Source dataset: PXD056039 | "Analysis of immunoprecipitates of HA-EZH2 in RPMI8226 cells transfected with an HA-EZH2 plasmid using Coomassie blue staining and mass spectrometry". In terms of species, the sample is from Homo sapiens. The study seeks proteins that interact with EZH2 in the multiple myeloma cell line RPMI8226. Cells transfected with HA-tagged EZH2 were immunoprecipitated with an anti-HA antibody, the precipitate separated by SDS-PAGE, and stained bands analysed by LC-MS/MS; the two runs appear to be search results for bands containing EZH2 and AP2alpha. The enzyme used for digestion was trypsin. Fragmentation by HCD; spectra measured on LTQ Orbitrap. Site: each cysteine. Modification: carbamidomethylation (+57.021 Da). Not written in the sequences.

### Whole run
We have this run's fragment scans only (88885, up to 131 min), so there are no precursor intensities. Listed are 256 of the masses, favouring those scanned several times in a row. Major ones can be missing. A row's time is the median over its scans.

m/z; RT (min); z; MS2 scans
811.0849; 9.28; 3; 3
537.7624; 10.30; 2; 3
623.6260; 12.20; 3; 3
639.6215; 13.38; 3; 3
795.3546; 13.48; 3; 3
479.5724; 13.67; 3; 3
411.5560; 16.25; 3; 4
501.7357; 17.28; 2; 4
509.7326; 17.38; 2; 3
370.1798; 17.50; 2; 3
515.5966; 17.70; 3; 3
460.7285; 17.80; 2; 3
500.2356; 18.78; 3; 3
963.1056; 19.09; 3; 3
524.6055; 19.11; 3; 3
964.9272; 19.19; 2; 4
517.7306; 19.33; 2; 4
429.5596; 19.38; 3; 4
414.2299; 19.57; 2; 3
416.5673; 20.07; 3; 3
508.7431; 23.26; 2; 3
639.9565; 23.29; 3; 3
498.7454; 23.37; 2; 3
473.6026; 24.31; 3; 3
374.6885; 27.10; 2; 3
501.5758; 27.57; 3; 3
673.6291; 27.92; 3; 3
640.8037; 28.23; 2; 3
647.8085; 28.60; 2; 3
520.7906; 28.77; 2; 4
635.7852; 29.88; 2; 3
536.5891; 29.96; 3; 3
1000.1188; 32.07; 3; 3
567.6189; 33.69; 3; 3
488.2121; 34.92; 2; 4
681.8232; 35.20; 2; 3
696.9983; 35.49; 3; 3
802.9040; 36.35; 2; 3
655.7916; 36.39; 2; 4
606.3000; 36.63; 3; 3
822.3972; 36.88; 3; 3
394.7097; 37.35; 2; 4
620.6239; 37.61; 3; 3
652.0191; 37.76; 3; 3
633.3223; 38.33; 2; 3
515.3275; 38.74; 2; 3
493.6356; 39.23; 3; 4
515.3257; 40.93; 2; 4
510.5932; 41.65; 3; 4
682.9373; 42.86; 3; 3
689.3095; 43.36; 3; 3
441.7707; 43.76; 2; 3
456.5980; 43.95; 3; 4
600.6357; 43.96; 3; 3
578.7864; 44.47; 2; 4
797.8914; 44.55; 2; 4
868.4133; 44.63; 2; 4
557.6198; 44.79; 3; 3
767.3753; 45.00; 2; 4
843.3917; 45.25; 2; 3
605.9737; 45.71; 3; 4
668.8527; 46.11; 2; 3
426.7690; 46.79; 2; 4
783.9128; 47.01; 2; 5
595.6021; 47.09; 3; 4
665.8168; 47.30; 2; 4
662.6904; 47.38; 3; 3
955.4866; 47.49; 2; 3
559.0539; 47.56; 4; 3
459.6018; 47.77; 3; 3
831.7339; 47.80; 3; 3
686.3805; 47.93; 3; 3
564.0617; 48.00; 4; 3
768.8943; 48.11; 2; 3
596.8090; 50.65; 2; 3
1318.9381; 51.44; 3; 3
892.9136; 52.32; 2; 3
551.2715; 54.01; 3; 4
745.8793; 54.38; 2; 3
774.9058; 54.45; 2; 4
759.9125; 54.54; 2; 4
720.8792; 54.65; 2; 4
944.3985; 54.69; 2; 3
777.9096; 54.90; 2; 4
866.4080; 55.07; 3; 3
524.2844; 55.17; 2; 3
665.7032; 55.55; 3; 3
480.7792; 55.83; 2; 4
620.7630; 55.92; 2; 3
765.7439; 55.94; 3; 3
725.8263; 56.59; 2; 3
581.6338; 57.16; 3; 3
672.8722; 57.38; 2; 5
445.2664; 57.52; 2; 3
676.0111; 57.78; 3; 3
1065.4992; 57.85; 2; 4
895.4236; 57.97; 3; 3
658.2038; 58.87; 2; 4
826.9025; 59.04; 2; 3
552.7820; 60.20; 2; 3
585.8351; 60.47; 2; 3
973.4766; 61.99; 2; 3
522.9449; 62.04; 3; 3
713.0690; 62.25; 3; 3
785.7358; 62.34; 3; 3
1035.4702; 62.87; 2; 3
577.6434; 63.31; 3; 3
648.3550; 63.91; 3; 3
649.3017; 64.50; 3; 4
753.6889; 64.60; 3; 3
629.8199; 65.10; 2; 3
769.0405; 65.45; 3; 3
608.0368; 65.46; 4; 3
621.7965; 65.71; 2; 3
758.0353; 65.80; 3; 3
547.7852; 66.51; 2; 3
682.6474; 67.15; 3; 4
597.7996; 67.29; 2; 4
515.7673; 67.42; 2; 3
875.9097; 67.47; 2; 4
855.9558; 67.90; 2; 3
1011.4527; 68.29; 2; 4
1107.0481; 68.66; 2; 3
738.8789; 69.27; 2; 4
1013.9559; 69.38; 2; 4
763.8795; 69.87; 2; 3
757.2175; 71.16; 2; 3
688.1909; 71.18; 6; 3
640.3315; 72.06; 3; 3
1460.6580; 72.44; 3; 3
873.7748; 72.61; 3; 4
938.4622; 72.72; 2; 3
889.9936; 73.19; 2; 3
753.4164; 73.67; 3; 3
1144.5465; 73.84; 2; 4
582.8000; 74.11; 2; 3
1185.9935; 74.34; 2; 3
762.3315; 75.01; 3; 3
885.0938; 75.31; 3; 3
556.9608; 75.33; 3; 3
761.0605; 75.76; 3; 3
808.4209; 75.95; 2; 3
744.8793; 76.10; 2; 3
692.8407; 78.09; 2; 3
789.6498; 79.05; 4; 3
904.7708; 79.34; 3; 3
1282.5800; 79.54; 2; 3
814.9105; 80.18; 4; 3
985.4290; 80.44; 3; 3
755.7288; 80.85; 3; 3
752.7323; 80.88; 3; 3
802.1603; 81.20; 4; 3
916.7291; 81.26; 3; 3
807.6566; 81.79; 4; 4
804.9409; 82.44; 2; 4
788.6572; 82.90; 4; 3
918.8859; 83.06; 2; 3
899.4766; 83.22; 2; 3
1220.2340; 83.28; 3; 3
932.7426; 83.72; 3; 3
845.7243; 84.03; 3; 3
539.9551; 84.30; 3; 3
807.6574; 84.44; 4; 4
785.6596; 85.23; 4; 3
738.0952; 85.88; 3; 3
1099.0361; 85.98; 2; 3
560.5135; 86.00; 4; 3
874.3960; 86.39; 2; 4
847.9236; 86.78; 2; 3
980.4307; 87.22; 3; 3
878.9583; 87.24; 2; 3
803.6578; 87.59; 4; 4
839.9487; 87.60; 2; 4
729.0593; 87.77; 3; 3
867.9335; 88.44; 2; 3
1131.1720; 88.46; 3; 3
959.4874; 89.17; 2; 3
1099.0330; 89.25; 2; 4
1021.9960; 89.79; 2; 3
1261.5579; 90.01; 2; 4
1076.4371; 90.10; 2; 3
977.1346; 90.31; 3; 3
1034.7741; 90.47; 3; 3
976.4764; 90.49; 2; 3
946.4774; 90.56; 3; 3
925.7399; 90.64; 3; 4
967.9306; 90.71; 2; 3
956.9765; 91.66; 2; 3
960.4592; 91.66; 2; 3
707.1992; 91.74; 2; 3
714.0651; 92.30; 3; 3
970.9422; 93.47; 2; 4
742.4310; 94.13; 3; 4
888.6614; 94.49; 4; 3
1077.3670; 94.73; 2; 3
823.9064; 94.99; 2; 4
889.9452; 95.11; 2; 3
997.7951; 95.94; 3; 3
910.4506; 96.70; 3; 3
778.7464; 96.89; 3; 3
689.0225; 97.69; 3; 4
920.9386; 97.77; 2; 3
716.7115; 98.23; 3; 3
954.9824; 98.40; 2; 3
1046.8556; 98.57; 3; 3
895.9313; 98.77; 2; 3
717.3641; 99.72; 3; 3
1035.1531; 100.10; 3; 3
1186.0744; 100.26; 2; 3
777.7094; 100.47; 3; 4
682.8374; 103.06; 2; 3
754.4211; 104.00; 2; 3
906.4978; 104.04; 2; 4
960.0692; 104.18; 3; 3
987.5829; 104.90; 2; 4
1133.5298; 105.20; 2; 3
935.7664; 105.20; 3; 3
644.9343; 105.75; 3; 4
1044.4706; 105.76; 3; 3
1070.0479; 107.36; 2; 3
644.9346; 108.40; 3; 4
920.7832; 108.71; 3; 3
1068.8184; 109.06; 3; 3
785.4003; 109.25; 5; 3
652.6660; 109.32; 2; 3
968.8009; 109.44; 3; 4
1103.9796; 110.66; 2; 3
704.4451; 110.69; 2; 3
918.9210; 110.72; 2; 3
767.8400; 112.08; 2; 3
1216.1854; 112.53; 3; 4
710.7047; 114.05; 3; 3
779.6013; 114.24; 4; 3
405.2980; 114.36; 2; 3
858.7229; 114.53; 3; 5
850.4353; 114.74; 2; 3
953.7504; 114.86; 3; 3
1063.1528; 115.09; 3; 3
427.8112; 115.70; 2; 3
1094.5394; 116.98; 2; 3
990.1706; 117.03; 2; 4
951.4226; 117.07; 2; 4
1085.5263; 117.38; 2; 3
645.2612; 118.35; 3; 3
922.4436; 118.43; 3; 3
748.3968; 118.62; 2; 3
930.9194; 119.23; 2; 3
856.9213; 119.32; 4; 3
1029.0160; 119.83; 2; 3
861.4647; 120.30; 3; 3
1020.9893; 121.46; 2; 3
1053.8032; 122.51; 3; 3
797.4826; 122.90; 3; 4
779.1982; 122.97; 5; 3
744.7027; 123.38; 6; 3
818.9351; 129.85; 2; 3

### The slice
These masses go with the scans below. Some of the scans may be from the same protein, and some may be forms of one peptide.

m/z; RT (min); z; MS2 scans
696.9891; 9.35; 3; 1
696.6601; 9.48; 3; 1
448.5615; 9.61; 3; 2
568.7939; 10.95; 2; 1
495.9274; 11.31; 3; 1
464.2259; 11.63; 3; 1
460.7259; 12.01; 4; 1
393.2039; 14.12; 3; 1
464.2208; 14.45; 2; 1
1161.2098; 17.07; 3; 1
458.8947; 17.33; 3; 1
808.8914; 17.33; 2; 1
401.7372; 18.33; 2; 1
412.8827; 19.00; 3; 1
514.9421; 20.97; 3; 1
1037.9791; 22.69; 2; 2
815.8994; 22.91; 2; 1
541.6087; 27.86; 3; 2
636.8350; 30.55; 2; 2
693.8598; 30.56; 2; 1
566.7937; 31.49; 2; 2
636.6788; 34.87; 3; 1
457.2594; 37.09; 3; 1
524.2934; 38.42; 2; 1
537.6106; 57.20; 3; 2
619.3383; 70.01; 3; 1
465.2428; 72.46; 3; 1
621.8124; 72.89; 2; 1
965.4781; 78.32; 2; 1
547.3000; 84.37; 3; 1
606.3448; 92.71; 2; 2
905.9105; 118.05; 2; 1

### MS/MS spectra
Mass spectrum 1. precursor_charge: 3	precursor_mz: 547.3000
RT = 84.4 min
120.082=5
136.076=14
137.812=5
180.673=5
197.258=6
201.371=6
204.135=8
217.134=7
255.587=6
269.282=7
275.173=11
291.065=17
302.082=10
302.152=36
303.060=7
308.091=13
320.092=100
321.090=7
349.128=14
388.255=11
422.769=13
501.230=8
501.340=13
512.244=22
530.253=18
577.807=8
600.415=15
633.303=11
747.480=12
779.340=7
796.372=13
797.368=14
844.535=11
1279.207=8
Explained peaks:
* 204.135 = y2+
* 275.173 = y3+
* 388.255 = y4+
* 501.340 = y5+
* 600.415 = y6+
* 747.480 = y7+
* 844.535 = y8+
* 422.769 = y8++
* 633.303 = b6+
* 796.372 = b7+
* 779.340 = b7-NH3+
* 512.244 = b9-NH3++
* 120.082 = imm. F
* 136.076 = imm. Y
* 797.368 = b7+ isotope
Possible identities:
1. DANKFGYPFVIIAGK	high

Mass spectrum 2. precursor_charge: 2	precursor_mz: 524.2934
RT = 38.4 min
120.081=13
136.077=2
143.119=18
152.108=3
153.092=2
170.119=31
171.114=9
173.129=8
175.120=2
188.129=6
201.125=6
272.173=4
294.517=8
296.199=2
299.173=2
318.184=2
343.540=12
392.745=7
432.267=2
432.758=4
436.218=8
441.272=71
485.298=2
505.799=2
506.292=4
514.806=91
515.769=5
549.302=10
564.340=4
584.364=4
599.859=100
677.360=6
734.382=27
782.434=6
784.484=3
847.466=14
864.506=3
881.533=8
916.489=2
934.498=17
Explained peaks:
* 175.120 = y1+
* 436.218 = y4+
* 549.302 = y5+
* 677.360 = y6+
* 734.382 = y7+
* 847.466 = y8+
* 934.498 = y9+
* 201.125 = b2+
* 916.489 = y9-H2O+
* 296.199 = b3-H2O+
* 173.129 = a2+
Possible identities:
1. ISLGQLSSSR	high

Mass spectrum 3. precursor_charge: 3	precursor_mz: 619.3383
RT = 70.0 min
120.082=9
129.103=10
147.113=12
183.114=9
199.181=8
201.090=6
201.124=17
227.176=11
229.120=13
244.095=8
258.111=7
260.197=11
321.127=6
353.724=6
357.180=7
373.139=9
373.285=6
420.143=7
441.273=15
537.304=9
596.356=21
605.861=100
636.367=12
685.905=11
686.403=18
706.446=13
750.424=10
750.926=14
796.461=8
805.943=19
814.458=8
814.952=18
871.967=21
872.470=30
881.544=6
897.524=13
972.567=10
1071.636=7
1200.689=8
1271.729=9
Explained peaks:
* 147.113 = y1+
* 260.197 = y2+
* 373.285 = y3+
* 972.567 = y8+
* 1071.636 = y9+
* 1200.689 = y10+
* 1271.729 = y11+
* 636.367 = y11++
* 685.905 = y12++
* 750.424 = y13++
* 814.458 = y14++
* 871.967 = y15++
* 229.120 = b2+
* 357.180 = b3+
* 129.103 = y1-H2O+
* 805.943 = y14-NH3++
* 201.124 = a2+
* 373.139 = internal-DQE
* 686.403 = y12++ isotope
* 750.926 = y13++ isotope
* 872.470 = y15++ isotope
Possible identities:
1. LDQEVAEVDKNIELLK	high

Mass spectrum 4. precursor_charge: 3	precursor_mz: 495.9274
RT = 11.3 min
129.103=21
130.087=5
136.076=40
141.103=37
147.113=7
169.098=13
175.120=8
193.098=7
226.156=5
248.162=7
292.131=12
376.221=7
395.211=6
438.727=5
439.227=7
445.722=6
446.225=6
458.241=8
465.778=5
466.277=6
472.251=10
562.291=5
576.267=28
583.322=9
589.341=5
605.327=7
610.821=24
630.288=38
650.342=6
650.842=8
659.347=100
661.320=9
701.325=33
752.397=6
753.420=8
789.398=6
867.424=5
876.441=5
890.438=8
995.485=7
Explained peaks:
* 147.113 = y1+
* 248.162 = y2+
* 376.221 = y4+
* 605.327 = y6+
* 752.397 = y7+
* 867.424 = y8+
* 995.485 = y9+
* 562.291 = y10++
* 610.821 = y11++
* 659.347 = y12++
* 472.251 = y13+++
* 169.098 = b2+
* 129.103 = y1-H2O+
* 130.087 = y1-NH3+
* 650.342 = y12-H2O++
* 141.103 = a2+
* 226.156 = internal-PK
* 650.842 = y12-H2O++ isotope
Possible identities:
1. APPPKQDFTQGATK	high

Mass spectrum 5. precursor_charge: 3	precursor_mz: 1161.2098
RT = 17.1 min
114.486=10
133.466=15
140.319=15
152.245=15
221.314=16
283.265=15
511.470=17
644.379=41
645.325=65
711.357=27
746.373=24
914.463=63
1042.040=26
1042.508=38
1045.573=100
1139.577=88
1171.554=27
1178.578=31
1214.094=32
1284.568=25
Explained peaks:
* 645.325 = y7+
* 746.373 = y8+
* 914.463 = y10+
* 1139.577 = y13+
* 711.357 = y16++
Possible identities:
1. GGGGGAGEQQQQAGSGAPHTPQTPGQPGAPATPGTAGDK at M+1	low

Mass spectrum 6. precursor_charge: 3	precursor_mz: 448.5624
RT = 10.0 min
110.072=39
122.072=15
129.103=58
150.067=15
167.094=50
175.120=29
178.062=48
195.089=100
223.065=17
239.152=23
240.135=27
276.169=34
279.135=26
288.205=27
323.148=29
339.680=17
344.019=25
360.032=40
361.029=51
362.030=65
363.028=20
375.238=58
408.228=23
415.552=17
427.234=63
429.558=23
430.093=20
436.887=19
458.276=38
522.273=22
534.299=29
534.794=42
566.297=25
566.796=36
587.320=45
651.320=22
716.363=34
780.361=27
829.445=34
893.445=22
Explained peaks:
* 175.120 = y1+
* 276.169 = y2+
* 375.238 = y3+
* 522.273 = y4+
* 651.320 = y5+
* 780.361 = y6+
* 893.445 = y7+
* 429.558 = y10+++
* 195.089 = b2+
* 323.148 = b3+
* 458.276 = y4-CH4SO+
* 587.320 = y5-CH4SO+
* 716.363 = y6-CH4SO+
* 829.445 = y7-CH4SO+
* 566.297 = y9-H2O++
* 566.796 = y9-NH3++
* 167.094 = a2+
* 427.234 = precursor-CH4SO+++
* 110.072 = imm. H
Possible identities:
1. GHQKLEEM[+15.9949]VTR	high

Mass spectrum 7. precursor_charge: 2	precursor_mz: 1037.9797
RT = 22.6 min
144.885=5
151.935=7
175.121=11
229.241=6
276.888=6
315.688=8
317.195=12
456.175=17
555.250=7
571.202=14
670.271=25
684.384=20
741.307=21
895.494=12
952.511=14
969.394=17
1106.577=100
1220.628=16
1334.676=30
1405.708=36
Explained peaks:
* 175.121 = y1+
* 317.195 = y3+
* 684.384 = y7+
* 895.494 = y9+
* 952.511 = y10+
* 1106.577 = y12+
* 1220.628 = y13+
* 1334.676 = y15+
* 1405.708 = y16+
* 456.175 = b4+
* 571.202 = b5+
* 670.271 = b6+
* 741.307 = b7+
* 969.394 = b10+
Possible identities:
1. DPQDDVAGGNPGGPNPAAQAAR	fairly high

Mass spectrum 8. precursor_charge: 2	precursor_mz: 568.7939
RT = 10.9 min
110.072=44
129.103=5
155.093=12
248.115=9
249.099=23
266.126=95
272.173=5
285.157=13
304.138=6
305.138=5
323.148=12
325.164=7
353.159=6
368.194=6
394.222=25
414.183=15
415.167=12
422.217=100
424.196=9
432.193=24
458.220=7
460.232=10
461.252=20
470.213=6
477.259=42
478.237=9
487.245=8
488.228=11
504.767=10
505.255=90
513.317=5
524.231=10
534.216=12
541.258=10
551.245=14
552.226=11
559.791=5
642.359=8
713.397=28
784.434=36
Explained peaks:
* 272.173 = y2+
* 513.317 = y4+
* 642.359 = y5+
* 713.397 = y6+
* 784.434 = y7+
* 461.252 = y8++
* 504.767 = y9++
* 353.159 = b4+
* 424.196 = b5+
* 325.164 = a4+
* 559.791 = precursor-H2O++
* 110.072 = imm. H
Possible identities:
1. GASHAAEQLPR	high

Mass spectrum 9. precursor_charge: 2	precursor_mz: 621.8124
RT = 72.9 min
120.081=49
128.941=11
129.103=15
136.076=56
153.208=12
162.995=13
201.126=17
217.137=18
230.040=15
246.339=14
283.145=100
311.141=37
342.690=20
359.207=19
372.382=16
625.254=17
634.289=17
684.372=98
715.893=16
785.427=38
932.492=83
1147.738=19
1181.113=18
Explained peaks:
* 359.207 = y3+
* 684.372 = y6+
* 342.690 = y6++
* 785.427 = y7+
* 932.492 = y8+
* 311.141 = b2+
* 283.145 = a2+
* 120.081 = imm. F
* 136.076 = imm. Y
Possible identities:
1. YFFTPLDSPR	fairly high

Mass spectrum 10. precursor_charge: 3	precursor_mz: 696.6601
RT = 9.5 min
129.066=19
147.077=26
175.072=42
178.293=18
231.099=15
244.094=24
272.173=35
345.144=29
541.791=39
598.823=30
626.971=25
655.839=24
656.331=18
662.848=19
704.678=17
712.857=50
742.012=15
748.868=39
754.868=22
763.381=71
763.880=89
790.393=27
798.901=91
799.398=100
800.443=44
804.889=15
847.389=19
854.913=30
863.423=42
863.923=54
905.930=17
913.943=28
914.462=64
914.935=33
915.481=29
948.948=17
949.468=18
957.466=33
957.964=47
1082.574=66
Explained peaks:
* 272.173 = y2+
* 800.443 = y7+
* 1082.574 = y10+
* 541.791 = y10++
* 655.839 = y12++
* 712.857 = y13++
* 763.381 = y14++
* 798.901 = y15++
* 863.423 = y16++
* 913.943 = y17++
* 957.466 = y18++
* 175.072 = b2+
* 754.868 = y14-NH3++
* 790.393 = y15-NH3++
* 854.913 = y16-NH3++
* 948.948 = y18-NH3++
* 244.094 = b3-H2O+
* 345.144 = b4-H2O+
* 147.077 = a2+
* 231.099 = internal-TE
* 763.880 = y14++ isotope
* 799.398 = y15++ isotope
* 863.923 = y16++ isotope
* 957.964 = y18++ isotope
Possible identities:
1. SSSTEATNNNPANGTQNKPR	high

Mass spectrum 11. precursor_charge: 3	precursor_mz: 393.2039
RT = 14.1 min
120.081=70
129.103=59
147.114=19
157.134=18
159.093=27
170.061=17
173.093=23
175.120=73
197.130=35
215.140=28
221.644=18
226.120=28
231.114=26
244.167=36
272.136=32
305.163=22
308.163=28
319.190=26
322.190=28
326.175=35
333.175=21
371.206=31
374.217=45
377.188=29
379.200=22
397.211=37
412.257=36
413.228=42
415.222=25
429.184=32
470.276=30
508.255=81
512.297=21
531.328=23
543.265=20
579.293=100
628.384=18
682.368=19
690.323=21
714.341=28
Explained peaks:
* 175.120 = y1+
* 322.190 = y2+
* 508.255 = y4+
* 579.293 = y5+
* 371.206 = b4+
* 470.276 = b5+
* 305.163 = y2-NH3+
* 690.323 = y6-H2O+
* 120.081 = imm. F
Possible identities:
1. AKGNVEADAFR	high

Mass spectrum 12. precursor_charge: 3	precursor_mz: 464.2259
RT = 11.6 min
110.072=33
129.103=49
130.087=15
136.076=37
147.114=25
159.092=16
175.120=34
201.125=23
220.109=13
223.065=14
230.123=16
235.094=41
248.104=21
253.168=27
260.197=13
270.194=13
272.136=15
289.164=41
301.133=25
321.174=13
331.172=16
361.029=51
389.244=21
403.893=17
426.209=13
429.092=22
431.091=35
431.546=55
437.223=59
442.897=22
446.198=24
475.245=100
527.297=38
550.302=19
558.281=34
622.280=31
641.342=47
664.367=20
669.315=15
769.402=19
Explained peaks:
* 175.120 = y1+
* 289.164 = y2+
* 475.245 = y3+
* 622.280 = y4+
* 270.194 = b2+
* 527.297 = b4+
* 641.342 = b5+
* 321.174 = b5++
* 769.402 = b6+
* 272.136 = y2-NH3+
* 558.281 = y4-CH4SO+
* 253.168 = b2-NH3+
* 442.897 = precursor-CH4SO+++
* 159.092 = imm. W
Possible identities:
1. LRQENQM[+15.9949]WNR	high

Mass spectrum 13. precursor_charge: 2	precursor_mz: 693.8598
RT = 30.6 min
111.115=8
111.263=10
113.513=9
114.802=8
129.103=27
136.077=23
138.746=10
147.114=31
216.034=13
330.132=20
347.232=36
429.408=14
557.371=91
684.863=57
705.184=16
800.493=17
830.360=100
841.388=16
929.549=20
Explained peaks:
* 147.114 = y1+
* 347.232 = y3+
* 557.371 = y5+
* 800.493 = y7+
* 330.132 = b3+
* 830.360 = b7+
* 129.103 = y1-H2O+
* 684.863 = precursor-H2O++
Possible identities:
1. [+42.0106]-SAEQEKDPISLK	fairly high

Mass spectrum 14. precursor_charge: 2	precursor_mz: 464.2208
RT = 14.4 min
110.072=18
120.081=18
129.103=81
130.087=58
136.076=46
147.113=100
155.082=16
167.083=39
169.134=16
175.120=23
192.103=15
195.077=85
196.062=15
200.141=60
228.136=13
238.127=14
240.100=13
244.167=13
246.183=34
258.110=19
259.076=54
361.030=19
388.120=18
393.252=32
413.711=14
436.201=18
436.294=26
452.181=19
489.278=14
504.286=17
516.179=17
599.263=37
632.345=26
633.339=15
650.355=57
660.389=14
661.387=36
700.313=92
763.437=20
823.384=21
Explained peaks:
* 147.113 = y1+
* 246.183 = y2+
* 393.252 = y3+
* 650.355 = y5+
* 129.103 = y1-H2O+
* 130.087 = y1-NH3+
* 504.286 = y4-NH3+
* 632.345 = y5-H2O+
* 259.076 = b2-H2O+
* 388.120 = b3-H2O+
* 516.179 = b4-H2O+
* 120.081 = imm. F
Possible identities:
1. EM[+15.9949]EQFVK at M+1	fairly high
2. NLTYTCR	very low
Different peptides fit this precursor.

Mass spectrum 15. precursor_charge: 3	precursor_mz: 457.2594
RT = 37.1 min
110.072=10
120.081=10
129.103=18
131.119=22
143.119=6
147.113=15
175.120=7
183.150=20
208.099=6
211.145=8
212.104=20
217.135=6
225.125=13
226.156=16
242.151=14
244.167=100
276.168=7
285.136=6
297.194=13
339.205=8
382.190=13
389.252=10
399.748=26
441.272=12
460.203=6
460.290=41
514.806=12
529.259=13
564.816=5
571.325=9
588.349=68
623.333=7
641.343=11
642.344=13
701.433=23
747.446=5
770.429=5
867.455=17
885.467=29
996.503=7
Explained peaks:
* 147.113 = y1+
* 244.167 = y2+
* 747.446 = y6+
* 564.816 = y9++
* 242.151 = b2+
* 339.205 = b3+
* 623.333 = b5+
* 129.103 = y1-H2O+
* 226.156 = y2-H2O+
* 225.125 = b2-NH3+
* 382.190 = internal-PFH
* 529.259 = internal-PFHF
* 642.344 = internal-PFHFI
* 110.072 = imm. H
* 120.081 = imm. F
Possible identities:
1. IQPFHFIKDPK	high
Likely co-fragmented peptide: GGPLQALTR (2+, m/z 456.77): y1+ 175.120, b3+ 212.104, y2+ 276.168, y3+ 389.252, y4+ 460.290, y5+ 588.349, y6+ 701.433

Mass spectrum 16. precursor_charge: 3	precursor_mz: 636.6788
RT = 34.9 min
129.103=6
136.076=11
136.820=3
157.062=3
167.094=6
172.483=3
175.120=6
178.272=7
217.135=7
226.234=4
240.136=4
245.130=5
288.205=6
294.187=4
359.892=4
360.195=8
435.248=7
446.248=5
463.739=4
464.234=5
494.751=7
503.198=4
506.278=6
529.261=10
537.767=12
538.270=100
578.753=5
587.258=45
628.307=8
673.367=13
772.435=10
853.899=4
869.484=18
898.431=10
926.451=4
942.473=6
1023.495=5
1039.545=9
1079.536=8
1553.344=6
Explained peaks:
* 175.120 = y1+
* 288.205 = y2+
* 673.367 = y6+
* 772.435 = y7+
* 869.484 = y8+
* 435.248 = y8++
* 240.136 = b2+
* 926.451 = b8+
* 463.739 = b8++
* 1039.545 = b9+
Possible identities:
1. [-17.0265]-QKETVKNDLPVNEAAIR	fairly high

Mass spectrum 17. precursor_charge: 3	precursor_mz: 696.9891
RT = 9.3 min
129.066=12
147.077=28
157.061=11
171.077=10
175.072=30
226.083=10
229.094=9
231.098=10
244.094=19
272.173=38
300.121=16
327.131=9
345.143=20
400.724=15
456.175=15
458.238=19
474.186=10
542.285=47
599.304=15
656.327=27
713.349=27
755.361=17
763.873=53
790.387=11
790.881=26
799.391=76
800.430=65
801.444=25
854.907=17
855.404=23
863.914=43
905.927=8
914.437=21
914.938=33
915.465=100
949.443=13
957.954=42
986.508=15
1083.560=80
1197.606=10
Compared with scan 10, this peptide measures about 0.99 Da heavier. The peaks in common include scan 10's b2+ and y2+. Moved by the same mass, divided by the ion's charge: scan 10's y10+ to 1083.560, y10++ to 542.285, y12++ to 656.327, y13++ to 713.349, y14++ to 763.873.
Explained peaks:
* 272.173 = y2+
* 400.724 = y7++
* 915.465 = y8+
* 458.238 = y8++
* 986.508 = y9+
* 1083.560 = y10+
* 542.285 = y10++
* 1197.606 = y11+
* 599.304 = y11++
* 656.327 = y12++
* 713.349 = y13++
* 763.873 = y14++
* 799.391 = y15++
* 863.914 = y16++
* 914.437 = y17++
* 957.954 = y18++
* 175.072 = b2+
* 755.361 = y14-NH3++
* 790.387 = y15-H2O++
* 790.881 = y15-NH3++
* 854.907 = y16-H2O++
* 855.404 = y16-NH3++
* 905.927 = y17-NH3++
* 949.443 = y18-NH3++
* 157.061 = b2-H2O+
* 244.094 = b3-H2O+
* 345.143 = b4-H2O+
* 474.186 = b5-H2O+
* 147.077 = a2+
* 229.094 = internal-NN
* 231.098 = internal-TE
* 914.938 = y17++ isotope
Possible identities:
1. SSSTEATNNNPAN[+0.9840]GTQNKPR	high

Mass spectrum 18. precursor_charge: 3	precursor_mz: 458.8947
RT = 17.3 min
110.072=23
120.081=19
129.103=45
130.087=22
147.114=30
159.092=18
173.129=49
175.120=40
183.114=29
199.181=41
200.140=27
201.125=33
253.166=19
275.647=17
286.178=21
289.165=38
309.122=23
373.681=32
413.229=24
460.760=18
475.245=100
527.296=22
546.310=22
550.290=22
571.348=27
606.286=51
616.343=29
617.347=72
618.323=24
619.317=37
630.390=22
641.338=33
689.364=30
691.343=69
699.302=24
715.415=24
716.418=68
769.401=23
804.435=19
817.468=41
Against scan 12, this peptide measures about 15.99 Da lighter. Recurring here: scan 12's b4+, b5+, b6+, y1+, y2+ and y3+. Moved by the same mass: scan 12's y4+ to 606.286.
Explained peaks:
* 175.120 = y1+
* 289.165 = y2+
* 475.245 = y3+
* 606.286 = y4+
* 527.296 = b4+
* 641.338 = b5+
* 769.401 = b6+
* 253.166 = b2-NH3+
* 159.092 = imm. W
Possible identities:
1. LRQENQMWNR	high

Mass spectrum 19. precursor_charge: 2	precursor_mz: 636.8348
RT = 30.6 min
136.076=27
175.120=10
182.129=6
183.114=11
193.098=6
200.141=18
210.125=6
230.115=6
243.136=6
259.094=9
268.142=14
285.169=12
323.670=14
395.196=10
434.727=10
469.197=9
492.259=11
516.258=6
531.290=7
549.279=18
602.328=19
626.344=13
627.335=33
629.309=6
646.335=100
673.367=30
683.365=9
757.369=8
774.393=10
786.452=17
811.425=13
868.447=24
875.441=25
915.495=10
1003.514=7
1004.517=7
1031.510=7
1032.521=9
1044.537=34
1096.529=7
Explained peaks:
* 175.120 = y1+
* 531.290 = y4+
* 602.328 = y5+
* 673.367 = y6+
* 786.452 = y7+
* 915.495 = y8+
* 1044.537 = y9+
* 285.169 = y2-H2O+
* 210.125 = b2-H2O+
* 469.197 = b4-NH3+
* 200.141 = a2+
* 627.335 = precursor-H2O++
Possible identities:
1. QVEELAAEVQR at M+1	high

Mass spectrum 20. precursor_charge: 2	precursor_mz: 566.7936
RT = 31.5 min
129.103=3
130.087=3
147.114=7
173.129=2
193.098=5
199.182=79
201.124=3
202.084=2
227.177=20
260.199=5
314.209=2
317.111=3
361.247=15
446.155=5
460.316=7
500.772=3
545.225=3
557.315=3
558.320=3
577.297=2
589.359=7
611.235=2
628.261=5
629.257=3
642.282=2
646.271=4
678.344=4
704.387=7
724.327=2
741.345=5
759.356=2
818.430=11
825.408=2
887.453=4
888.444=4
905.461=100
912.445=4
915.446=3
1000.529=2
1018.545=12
Explained peaks:
* 147.114 = y1+
* 260.199 = y2+
* 818.430 = y7+
* 905.461 = y8+
* 1018.545 = y9+
* 759.356 = b7+
* 129.103 = y1-H2O+
* 130.087 = y1-NH3+
* 887.453 = y8-H2O+
* 888.444 = y8-NH3+
* 1000.529 = y9-H2O+
* 500.772 = y9-H2O++
* 741.345 = b7-H2O+
* 173.129 = internal-IS-CO
* 201.124 = internal-IS
Possible identities:
1. NISDISENLK	fairly high
Likely co-fragmented peptide: LLSNDEVTIK (2+, m/z 566.32): b2+ 227.177, b3+ 314.209, y3+ 361.247, y4+ 460.316, y5+ 589.359, y6+ 704.387

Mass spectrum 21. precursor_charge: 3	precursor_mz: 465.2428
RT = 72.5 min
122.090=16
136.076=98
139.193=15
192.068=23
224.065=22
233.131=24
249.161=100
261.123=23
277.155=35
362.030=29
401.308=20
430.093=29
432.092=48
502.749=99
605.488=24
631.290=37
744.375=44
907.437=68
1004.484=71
Explained peaks:
* 631.290 = y4+
* 744.375 = y5+
* 907.437 = y6+
* 1004.484 = y7+
* 502.749 = y7++
* 277.155 = b2+
* 249.161 = a2+
* 233.131 = internal-PY-CO
* 261.123 = internal-PY
* 136.076 = imm. Y
Possible identities:
1. IYLPYLHEW[+31.9898]K	medium

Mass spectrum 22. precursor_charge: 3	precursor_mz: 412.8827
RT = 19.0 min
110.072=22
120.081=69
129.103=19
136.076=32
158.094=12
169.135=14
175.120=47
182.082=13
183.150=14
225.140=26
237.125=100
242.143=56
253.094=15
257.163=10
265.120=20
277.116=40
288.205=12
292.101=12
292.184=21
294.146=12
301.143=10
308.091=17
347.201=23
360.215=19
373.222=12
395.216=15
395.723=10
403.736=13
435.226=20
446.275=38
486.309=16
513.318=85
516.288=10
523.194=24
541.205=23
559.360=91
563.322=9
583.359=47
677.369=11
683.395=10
Explained peaks:
* 175.120 = y1+
* 373.222 = y3+
* 486.309 = y4+
* 583.359 = y5+
* 292.184 = y5++
* 253.094 = b2+
* 541.205 = b6+
* 158.094 = y1-NH3+
* 523.194 = b6-H2O+
* 110.072 = imm. H
Possible identities:
1. HDSGGSLPLTPR	high

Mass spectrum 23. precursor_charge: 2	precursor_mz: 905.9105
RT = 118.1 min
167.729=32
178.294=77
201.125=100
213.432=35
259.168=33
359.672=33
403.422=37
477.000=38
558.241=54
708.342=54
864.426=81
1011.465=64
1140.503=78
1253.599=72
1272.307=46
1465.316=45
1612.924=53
Explained peaks:
* 708.342 = y5+
* 864.426 = y7+
* 1011.465 = y8+
* 1140.503 = y9+
* 1253.599 = y10+
* 558.241 = b5+
* 201.125 = a2+
Possible identities:
1. DLEEALEM[+15.9949]GVDW[+31.9898]SLR	very low

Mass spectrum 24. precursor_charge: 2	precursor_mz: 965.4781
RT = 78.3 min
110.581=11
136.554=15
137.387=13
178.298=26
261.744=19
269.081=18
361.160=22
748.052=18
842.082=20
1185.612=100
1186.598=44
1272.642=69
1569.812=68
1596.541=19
Explained peaks:
* 1185.612 = y10+
* 1272.642 = y11+
* 1569.812 = y14+
* 361.160 = b3+
Possible identities:
1. VNM[+15.9949]PSLSPAELWQATNR	low

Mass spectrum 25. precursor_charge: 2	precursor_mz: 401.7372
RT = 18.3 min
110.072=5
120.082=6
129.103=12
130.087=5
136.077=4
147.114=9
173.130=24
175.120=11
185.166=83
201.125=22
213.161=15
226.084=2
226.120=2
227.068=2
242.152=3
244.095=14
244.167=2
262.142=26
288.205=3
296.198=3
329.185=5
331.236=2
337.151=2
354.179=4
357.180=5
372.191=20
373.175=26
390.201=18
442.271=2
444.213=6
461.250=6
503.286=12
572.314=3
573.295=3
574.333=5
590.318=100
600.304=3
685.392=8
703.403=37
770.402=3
Explained peaks:
* 147.114 = y1+
* 262.142 = y2+
* 390.201 = y3+
* 503.286 = y4+
* 590.318 = y5+
* 703.403 = y6+
* 213.161 = b2+
* 129.103 = y1-H2O+
* 130.087 = y1-NH3+
* 372.191 = y3-H2O+
* 373.175 = y3-NH3+
* 572.314 = y5-H2O+
* 573.295 = y5-NH3+
* 685.392 = y6-H2O+
* 185.166 = a2+
* 173.130 = internal-LS-CO
* 201.125 = internal-LS
* 242.152 = internal-LQ
* 244.095 = internal-QD
* 329.185 = internal-SLQ
* 357.180 = internal-LQD
* 442.271 = internal-LSLQ
* 444.213 = internal-SLQD
Possible identities:
1. VLSLQDK	high

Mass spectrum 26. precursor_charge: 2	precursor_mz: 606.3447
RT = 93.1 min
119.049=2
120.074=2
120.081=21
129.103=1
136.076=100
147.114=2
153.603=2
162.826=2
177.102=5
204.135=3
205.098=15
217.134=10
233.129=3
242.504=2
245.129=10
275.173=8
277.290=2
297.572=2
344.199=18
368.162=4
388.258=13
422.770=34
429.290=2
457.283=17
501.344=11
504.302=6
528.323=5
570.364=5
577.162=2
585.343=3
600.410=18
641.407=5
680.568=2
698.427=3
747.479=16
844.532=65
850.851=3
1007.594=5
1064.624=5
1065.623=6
Against scan 1, this peptide measures about 428.20 Da lighter. Recurring here: scan 1's y2+, y3+, y4+, y5+, y6+, y7+, y8+ and y8++. Shifted by that mass: that scan's b6+ to 205.098 (b2+ here), b7+ to 368.162 (b3+ here).
Explained peaks:
* 147.114 = y1+
* 204.135 = y2+
* 275.173 = y3+
* 388.258 = y4+
* 501.344 = y5+
* 600.410 = y6+
* 747.479 = y7+
* 844.532 = y8+
* 422.770 = y8++
* 1007.594 = y9+
* 504.302 = y9++
* 1064.624 = y10+
* 205.098 = b2+
* 368.162 = b3+
* 129.103 = y1-H2O+
* 177.102 = a2+
* 217.134 = internal-PF-CO
* 245.129 = internal-PF
* 344.199 = internal-PFV
* 457.283 = internal-PFVI
* 570.364 = internal-PFVII
* 641.407 = internal-PFVIIA
* 120.081 = imm. F
* 136.076 = imm. Y
* 1065.623 = y10+ isotope
Possible identities:
1. FGYPFVIIAGK	high

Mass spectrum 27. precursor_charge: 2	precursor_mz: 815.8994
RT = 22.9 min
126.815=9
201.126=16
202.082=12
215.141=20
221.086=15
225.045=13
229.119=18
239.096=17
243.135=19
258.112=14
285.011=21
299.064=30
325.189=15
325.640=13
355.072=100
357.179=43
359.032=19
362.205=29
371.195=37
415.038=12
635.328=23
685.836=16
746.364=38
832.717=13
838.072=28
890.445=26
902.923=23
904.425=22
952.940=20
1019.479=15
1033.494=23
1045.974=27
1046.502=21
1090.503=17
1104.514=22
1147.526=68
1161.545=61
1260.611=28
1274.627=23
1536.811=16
Explained peaks:
* 362.205 = y3+
* 1033.494 = y9+
* 1104.514 = y10+
* 1161.545 = y11+
* 1274.627 = y12+
* 229.119 = b2+
* 357.179 = b3+
* 201.126 = a2+
* 371.195 = internal-EQL
Possible identities:
1. VEQLGAEGNVE[+14.0157]ESQK	low
2. VEQLGAEGNVEE[+14.0157]SQK	low
3. VE[+14.0157]QLGAEGNVEESQK	very low
The site of the modification is ambiguous.

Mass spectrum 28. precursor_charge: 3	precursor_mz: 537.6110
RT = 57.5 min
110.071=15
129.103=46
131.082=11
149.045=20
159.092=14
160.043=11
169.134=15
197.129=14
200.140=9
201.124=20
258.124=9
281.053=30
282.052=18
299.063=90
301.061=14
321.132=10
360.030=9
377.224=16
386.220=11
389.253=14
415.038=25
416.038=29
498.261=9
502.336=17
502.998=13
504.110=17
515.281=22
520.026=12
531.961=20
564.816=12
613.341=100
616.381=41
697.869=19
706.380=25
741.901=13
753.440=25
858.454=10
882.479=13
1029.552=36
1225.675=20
Explained peaks: -
Possible identities: unknown

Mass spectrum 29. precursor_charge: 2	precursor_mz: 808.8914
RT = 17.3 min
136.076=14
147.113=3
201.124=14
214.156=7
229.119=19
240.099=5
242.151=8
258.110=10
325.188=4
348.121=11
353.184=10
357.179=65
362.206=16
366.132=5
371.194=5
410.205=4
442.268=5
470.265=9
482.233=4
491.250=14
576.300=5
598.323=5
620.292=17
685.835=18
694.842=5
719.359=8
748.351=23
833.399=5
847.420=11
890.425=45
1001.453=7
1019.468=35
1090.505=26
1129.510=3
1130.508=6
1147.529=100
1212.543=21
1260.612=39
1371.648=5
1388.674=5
Explained peaks:
* 147.113 = y1+
* 362.206 = y3+
* 491.250 = y4+
* 620.292 = y5+
* 719.359 = y6+
* 833.399 = y7+
* 890.425 = y8+
* 1019.468 = y9+
* 1090.505 = y10+
* 1147.529 = y11+
* 1260.612 = y12+
* 1388.674 = y13+
* 694.842 = y13++
* 229.119 = b2+
* 357.179 = b3+
* 470.265 = b4+
* 598.323 = b6+
* 1001.453 = y9-H2O+
* 1129.510 = y11-H2O+
* 1130.508 = y11-NH3+
* 1371.648 = y13-NH3+
* 685.835 = y13-H2O++
* 201.124 = a2+
* 442.268 = a4+
* 214.156 = internal-QL-CO
* 240.099 = internal-EQ-H2O
* 242.151 = internal-QL
* 258.110 = internal-EQ
* 353.184 = internal-EQL-H2O
* 371.194 = internal-EQL
Possible identities:
1. VEQLGAEGNVEESQK	high

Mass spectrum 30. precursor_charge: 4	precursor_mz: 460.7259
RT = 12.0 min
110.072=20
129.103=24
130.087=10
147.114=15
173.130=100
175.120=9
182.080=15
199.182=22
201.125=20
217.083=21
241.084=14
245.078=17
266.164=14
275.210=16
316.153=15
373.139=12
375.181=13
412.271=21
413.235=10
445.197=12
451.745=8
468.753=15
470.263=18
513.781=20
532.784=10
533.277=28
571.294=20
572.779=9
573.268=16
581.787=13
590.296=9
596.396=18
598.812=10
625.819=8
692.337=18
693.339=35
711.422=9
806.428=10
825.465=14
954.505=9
Explained peaks:
* 147.114 = y1+
* 275.210 = y2+
* 412.271 = y3+
* 596.396 = y5+
* 711.422 = y6+
* 825.465 = y7+
* 413.235 = y7++
* 954.505 = y8+
* 598.812 = y10++
* 201.125 = b2+
* 316.153 = b3+
* 445.197 = b4+
* 129.103 = y1-H2O+
* 130.087 = y1-NH3+
* 468.753 = y8-H2O++
* 532.784 = y9-H2O++
* 533.277 = y9-NH3++
* 590.296 = y10-NH3++
* 625.819 = y11-NH3++
* 173.130 = a2+
* 217.083 = internal-DE-CO
* 245.078 = internal-DE
* 266.164 = internal-HK
* 373.139 = internal-DEQ
* 110.072 = imm. H
Possible identities:
1. SLDEQANQENDALHKK	high

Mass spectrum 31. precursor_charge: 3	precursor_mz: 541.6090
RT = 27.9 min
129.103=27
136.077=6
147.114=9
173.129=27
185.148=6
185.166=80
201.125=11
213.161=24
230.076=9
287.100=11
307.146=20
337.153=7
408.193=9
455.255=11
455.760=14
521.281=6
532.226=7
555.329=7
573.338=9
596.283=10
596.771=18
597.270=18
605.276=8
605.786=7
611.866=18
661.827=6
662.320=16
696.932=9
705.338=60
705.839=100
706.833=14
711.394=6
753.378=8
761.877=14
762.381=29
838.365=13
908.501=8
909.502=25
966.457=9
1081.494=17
Explained peaks:
* 147.114 = y1+
* 307.146 = y2+
* 408.193 = y3+
* 521.281 = y4+
* 838.365 = y7+
* 966.457 = y8+
* 1081.494 = y9+
* 605.276 = y10++
* 661.827 = y11++
* 705.338 = y12++
* 761.877 = y13++
* 213.161 = b2+
* 129.103 = y1-H2O+
* 596.283 = y10-H2O++
* 596.771 = y10-NH3++
* 753.378 = y13-NH3++
* 185.166 = a2+
* 173.129 = internal-LS-CO
* 201.125 = internal-LS
* 597.270 = y10-NH3++ isotope
* 705.839 = y12++ isotope
* 762.381 = y13++ isotope
Possible identities:
1. VLSLQDKSDDLTCK at M+1	high

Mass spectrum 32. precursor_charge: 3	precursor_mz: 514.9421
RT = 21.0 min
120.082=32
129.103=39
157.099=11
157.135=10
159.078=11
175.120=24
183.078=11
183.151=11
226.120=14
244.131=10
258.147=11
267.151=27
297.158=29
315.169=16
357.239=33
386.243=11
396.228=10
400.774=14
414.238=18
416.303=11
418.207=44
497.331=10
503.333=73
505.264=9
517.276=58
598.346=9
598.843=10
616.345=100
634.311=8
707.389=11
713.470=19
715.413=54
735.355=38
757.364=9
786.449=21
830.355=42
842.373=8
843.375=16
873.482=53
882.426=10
Against scan 13, this peptide measures about 156.10 Da heavier. Shared peaks include that scan's b7+. Moved by the same mass: scan 13's y3+ to 503.333 (y4+ here), y5+ to 713.470 (y6+ here).
Explained peaks:
* 175.120 = y1+
* 416.303 = y3+
* 503.333 = y4+
* 713.470 = y6+
* 357.239 = y6++
* 707.389 = y12++
* 830.355 = b7+
* 598.346 = y10-H2O++
* 598.843 = y10-NH3++
* 183.078 = b2-H2O+
Possible identities:
1. [+42.0106]-SAEQEKDPISLKR	fairly high
Likely co-fragmented peptide: GVSAVVVGADR (2+, m/z 515.29): b2+ 157.099, b3+ 244.131, b4+ 315.169, b5+ 414.238, y4+ 418.207, y5+ 517.276, y6+ 616.345, y7+ 715.413, y8+ 786.449, y9+ 873.482

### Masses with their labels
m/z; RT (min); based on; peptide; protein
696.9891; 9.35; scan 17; SSSTEATNNNPAN[+0.9840]GTQNKPR; PYGO1 (or a close relative)
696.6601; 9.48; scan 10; SSSTEATNNNPANGTQNKPR; PYGO1 (or a close relative)
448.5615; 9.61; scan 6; GHQKLEEM[+15.9949]VTR; TSG101
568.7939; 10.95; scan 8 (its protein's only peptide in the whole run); GASHAAEQLPR; MTHFSD (rests on one peptide)
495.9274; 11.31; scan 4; APPPKQDFTQGATK; PYGO1 (or a close relative)
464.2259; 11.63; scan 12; LRQENQM[+15.9949]WNR; HEXIM2
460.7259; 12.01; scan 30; SLDEQANQENDALHKK; GTPBP10
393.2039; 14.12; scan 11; AKGNVEADAFR; FBXO22
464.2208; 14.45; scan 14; EM[+15.9949]EQFVK at M+1; -
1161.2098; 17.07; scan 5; GGGGGAGEQQQQAGSGAPHTPQTPGQPGAPATPGTAGDK at M+1 (uncertain); NR2F1, if the peptide is right
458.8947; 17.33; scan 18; LRQENQMWNR; HEXIM2
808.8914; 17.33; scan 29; VEQLGAEGNVEESQK; LUC7L2
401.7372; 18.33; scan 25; VLSLQDK; PARS2 (or a close relative)
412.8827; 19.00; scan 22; HDSGGSLPLTPR; HEXIM2
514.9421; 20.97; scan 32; [+42.0106]-SAEQEKDPISLKR; PYGO1
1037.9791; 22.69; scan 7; DPQDDVAGGNPGGPNPAAQAAR; NR2F1
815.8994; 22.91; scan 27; VEQLGAEGNVE[+14.0157]ESQK (site uncertain); LUC7L2
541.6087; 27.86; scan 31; VLSLQDKSDDLTCK at M+1; PARS2
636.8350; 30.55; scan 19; QVEELAAEVQR at M+1; HEXIM2
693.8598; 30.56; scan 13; [+42.0106]-SAEQEKDPISLK; PYGO1
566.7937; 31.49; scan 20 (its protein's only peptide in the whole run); NISDISENLK; ERAP2 (rests on one peptide)
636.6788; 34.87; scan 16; [-17.0265]-QKETVKNDLPVNEAAIR; MTFR2
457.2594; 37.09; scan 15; IQPFHFIKDPK; FBXO22
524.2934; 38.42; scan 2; ISLGQLSSSR; MTFR2
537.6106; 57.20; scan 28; not assigned; -
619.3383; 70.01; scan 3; LDQEVAEVDKNIELLK; TSG101
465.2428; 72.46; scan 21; IYLPYLHEW[+31.9898]K (uncertain); TSG101, if the peptide is right
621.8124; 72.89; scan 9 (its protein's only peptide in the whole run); YFFTPLDSPR; SEH1L (rests on one peptide)
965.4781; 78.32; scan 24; VNM[+15.9949]PSLSPAELWQATNR (uncertain); PARS2, if the peptide is right
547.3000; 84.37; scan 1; DANKFGYPFVIIAGK; PARS2
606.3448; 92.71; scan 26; FGYPFVIIAGK; PARS2
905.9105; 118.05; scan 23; DLEEALEM[+15.9949]GVDW[+31.9898]SLR (only a guess); RTCB, if the peptide is right

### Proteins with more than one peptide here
- Scans 1, 25, 26 and 31: 4 peptides of Probable proline--tRNA ligase, mitochondrial (PARS2, Q7L3T8). These scans cover residues 56-69 and 424-438 of its 475 residues. 1 of the peptides could also come from a close relative. Scan 24 may belong here too.
- Scans 2 and 16: 2 peptides of Mitochondrial fission regulator 2 (MTFR2, Q6P444). These scans cover residues 124-140 and 181-190 of its 385 residues.
- Scans 3 and 6: 2 peptides of Tumor susceptibility gene 101 protein (TSG101, Q99816). These scans cover residues 266-292 of its 390 residues. Scan 21 may belong here too.
- Scans 4, 10, 13, 17 and 32: 4 peptides of Isoform 2 of Pygopus homolog 1 (PYGO1, Q9Y3Y4-2). These scans cover residues 2-14, 234-247 and 289-308 of its 419 residues. 2 of the peptides could also come from a close relative.
- Scans 11 and 15: 2 peptides of F-box only protein 22 (FBXO22, Q8NEZ5). These scans cover residues 187-197 and 336-346 of its 403 residues.
- Scans 12, 18, 19 and 22: 3 peptides of Protein HEXIM2 (HEXIM2, Q96MH2). These scans cover residues 37-48, 248-258 and 266-275 of its 286 residues.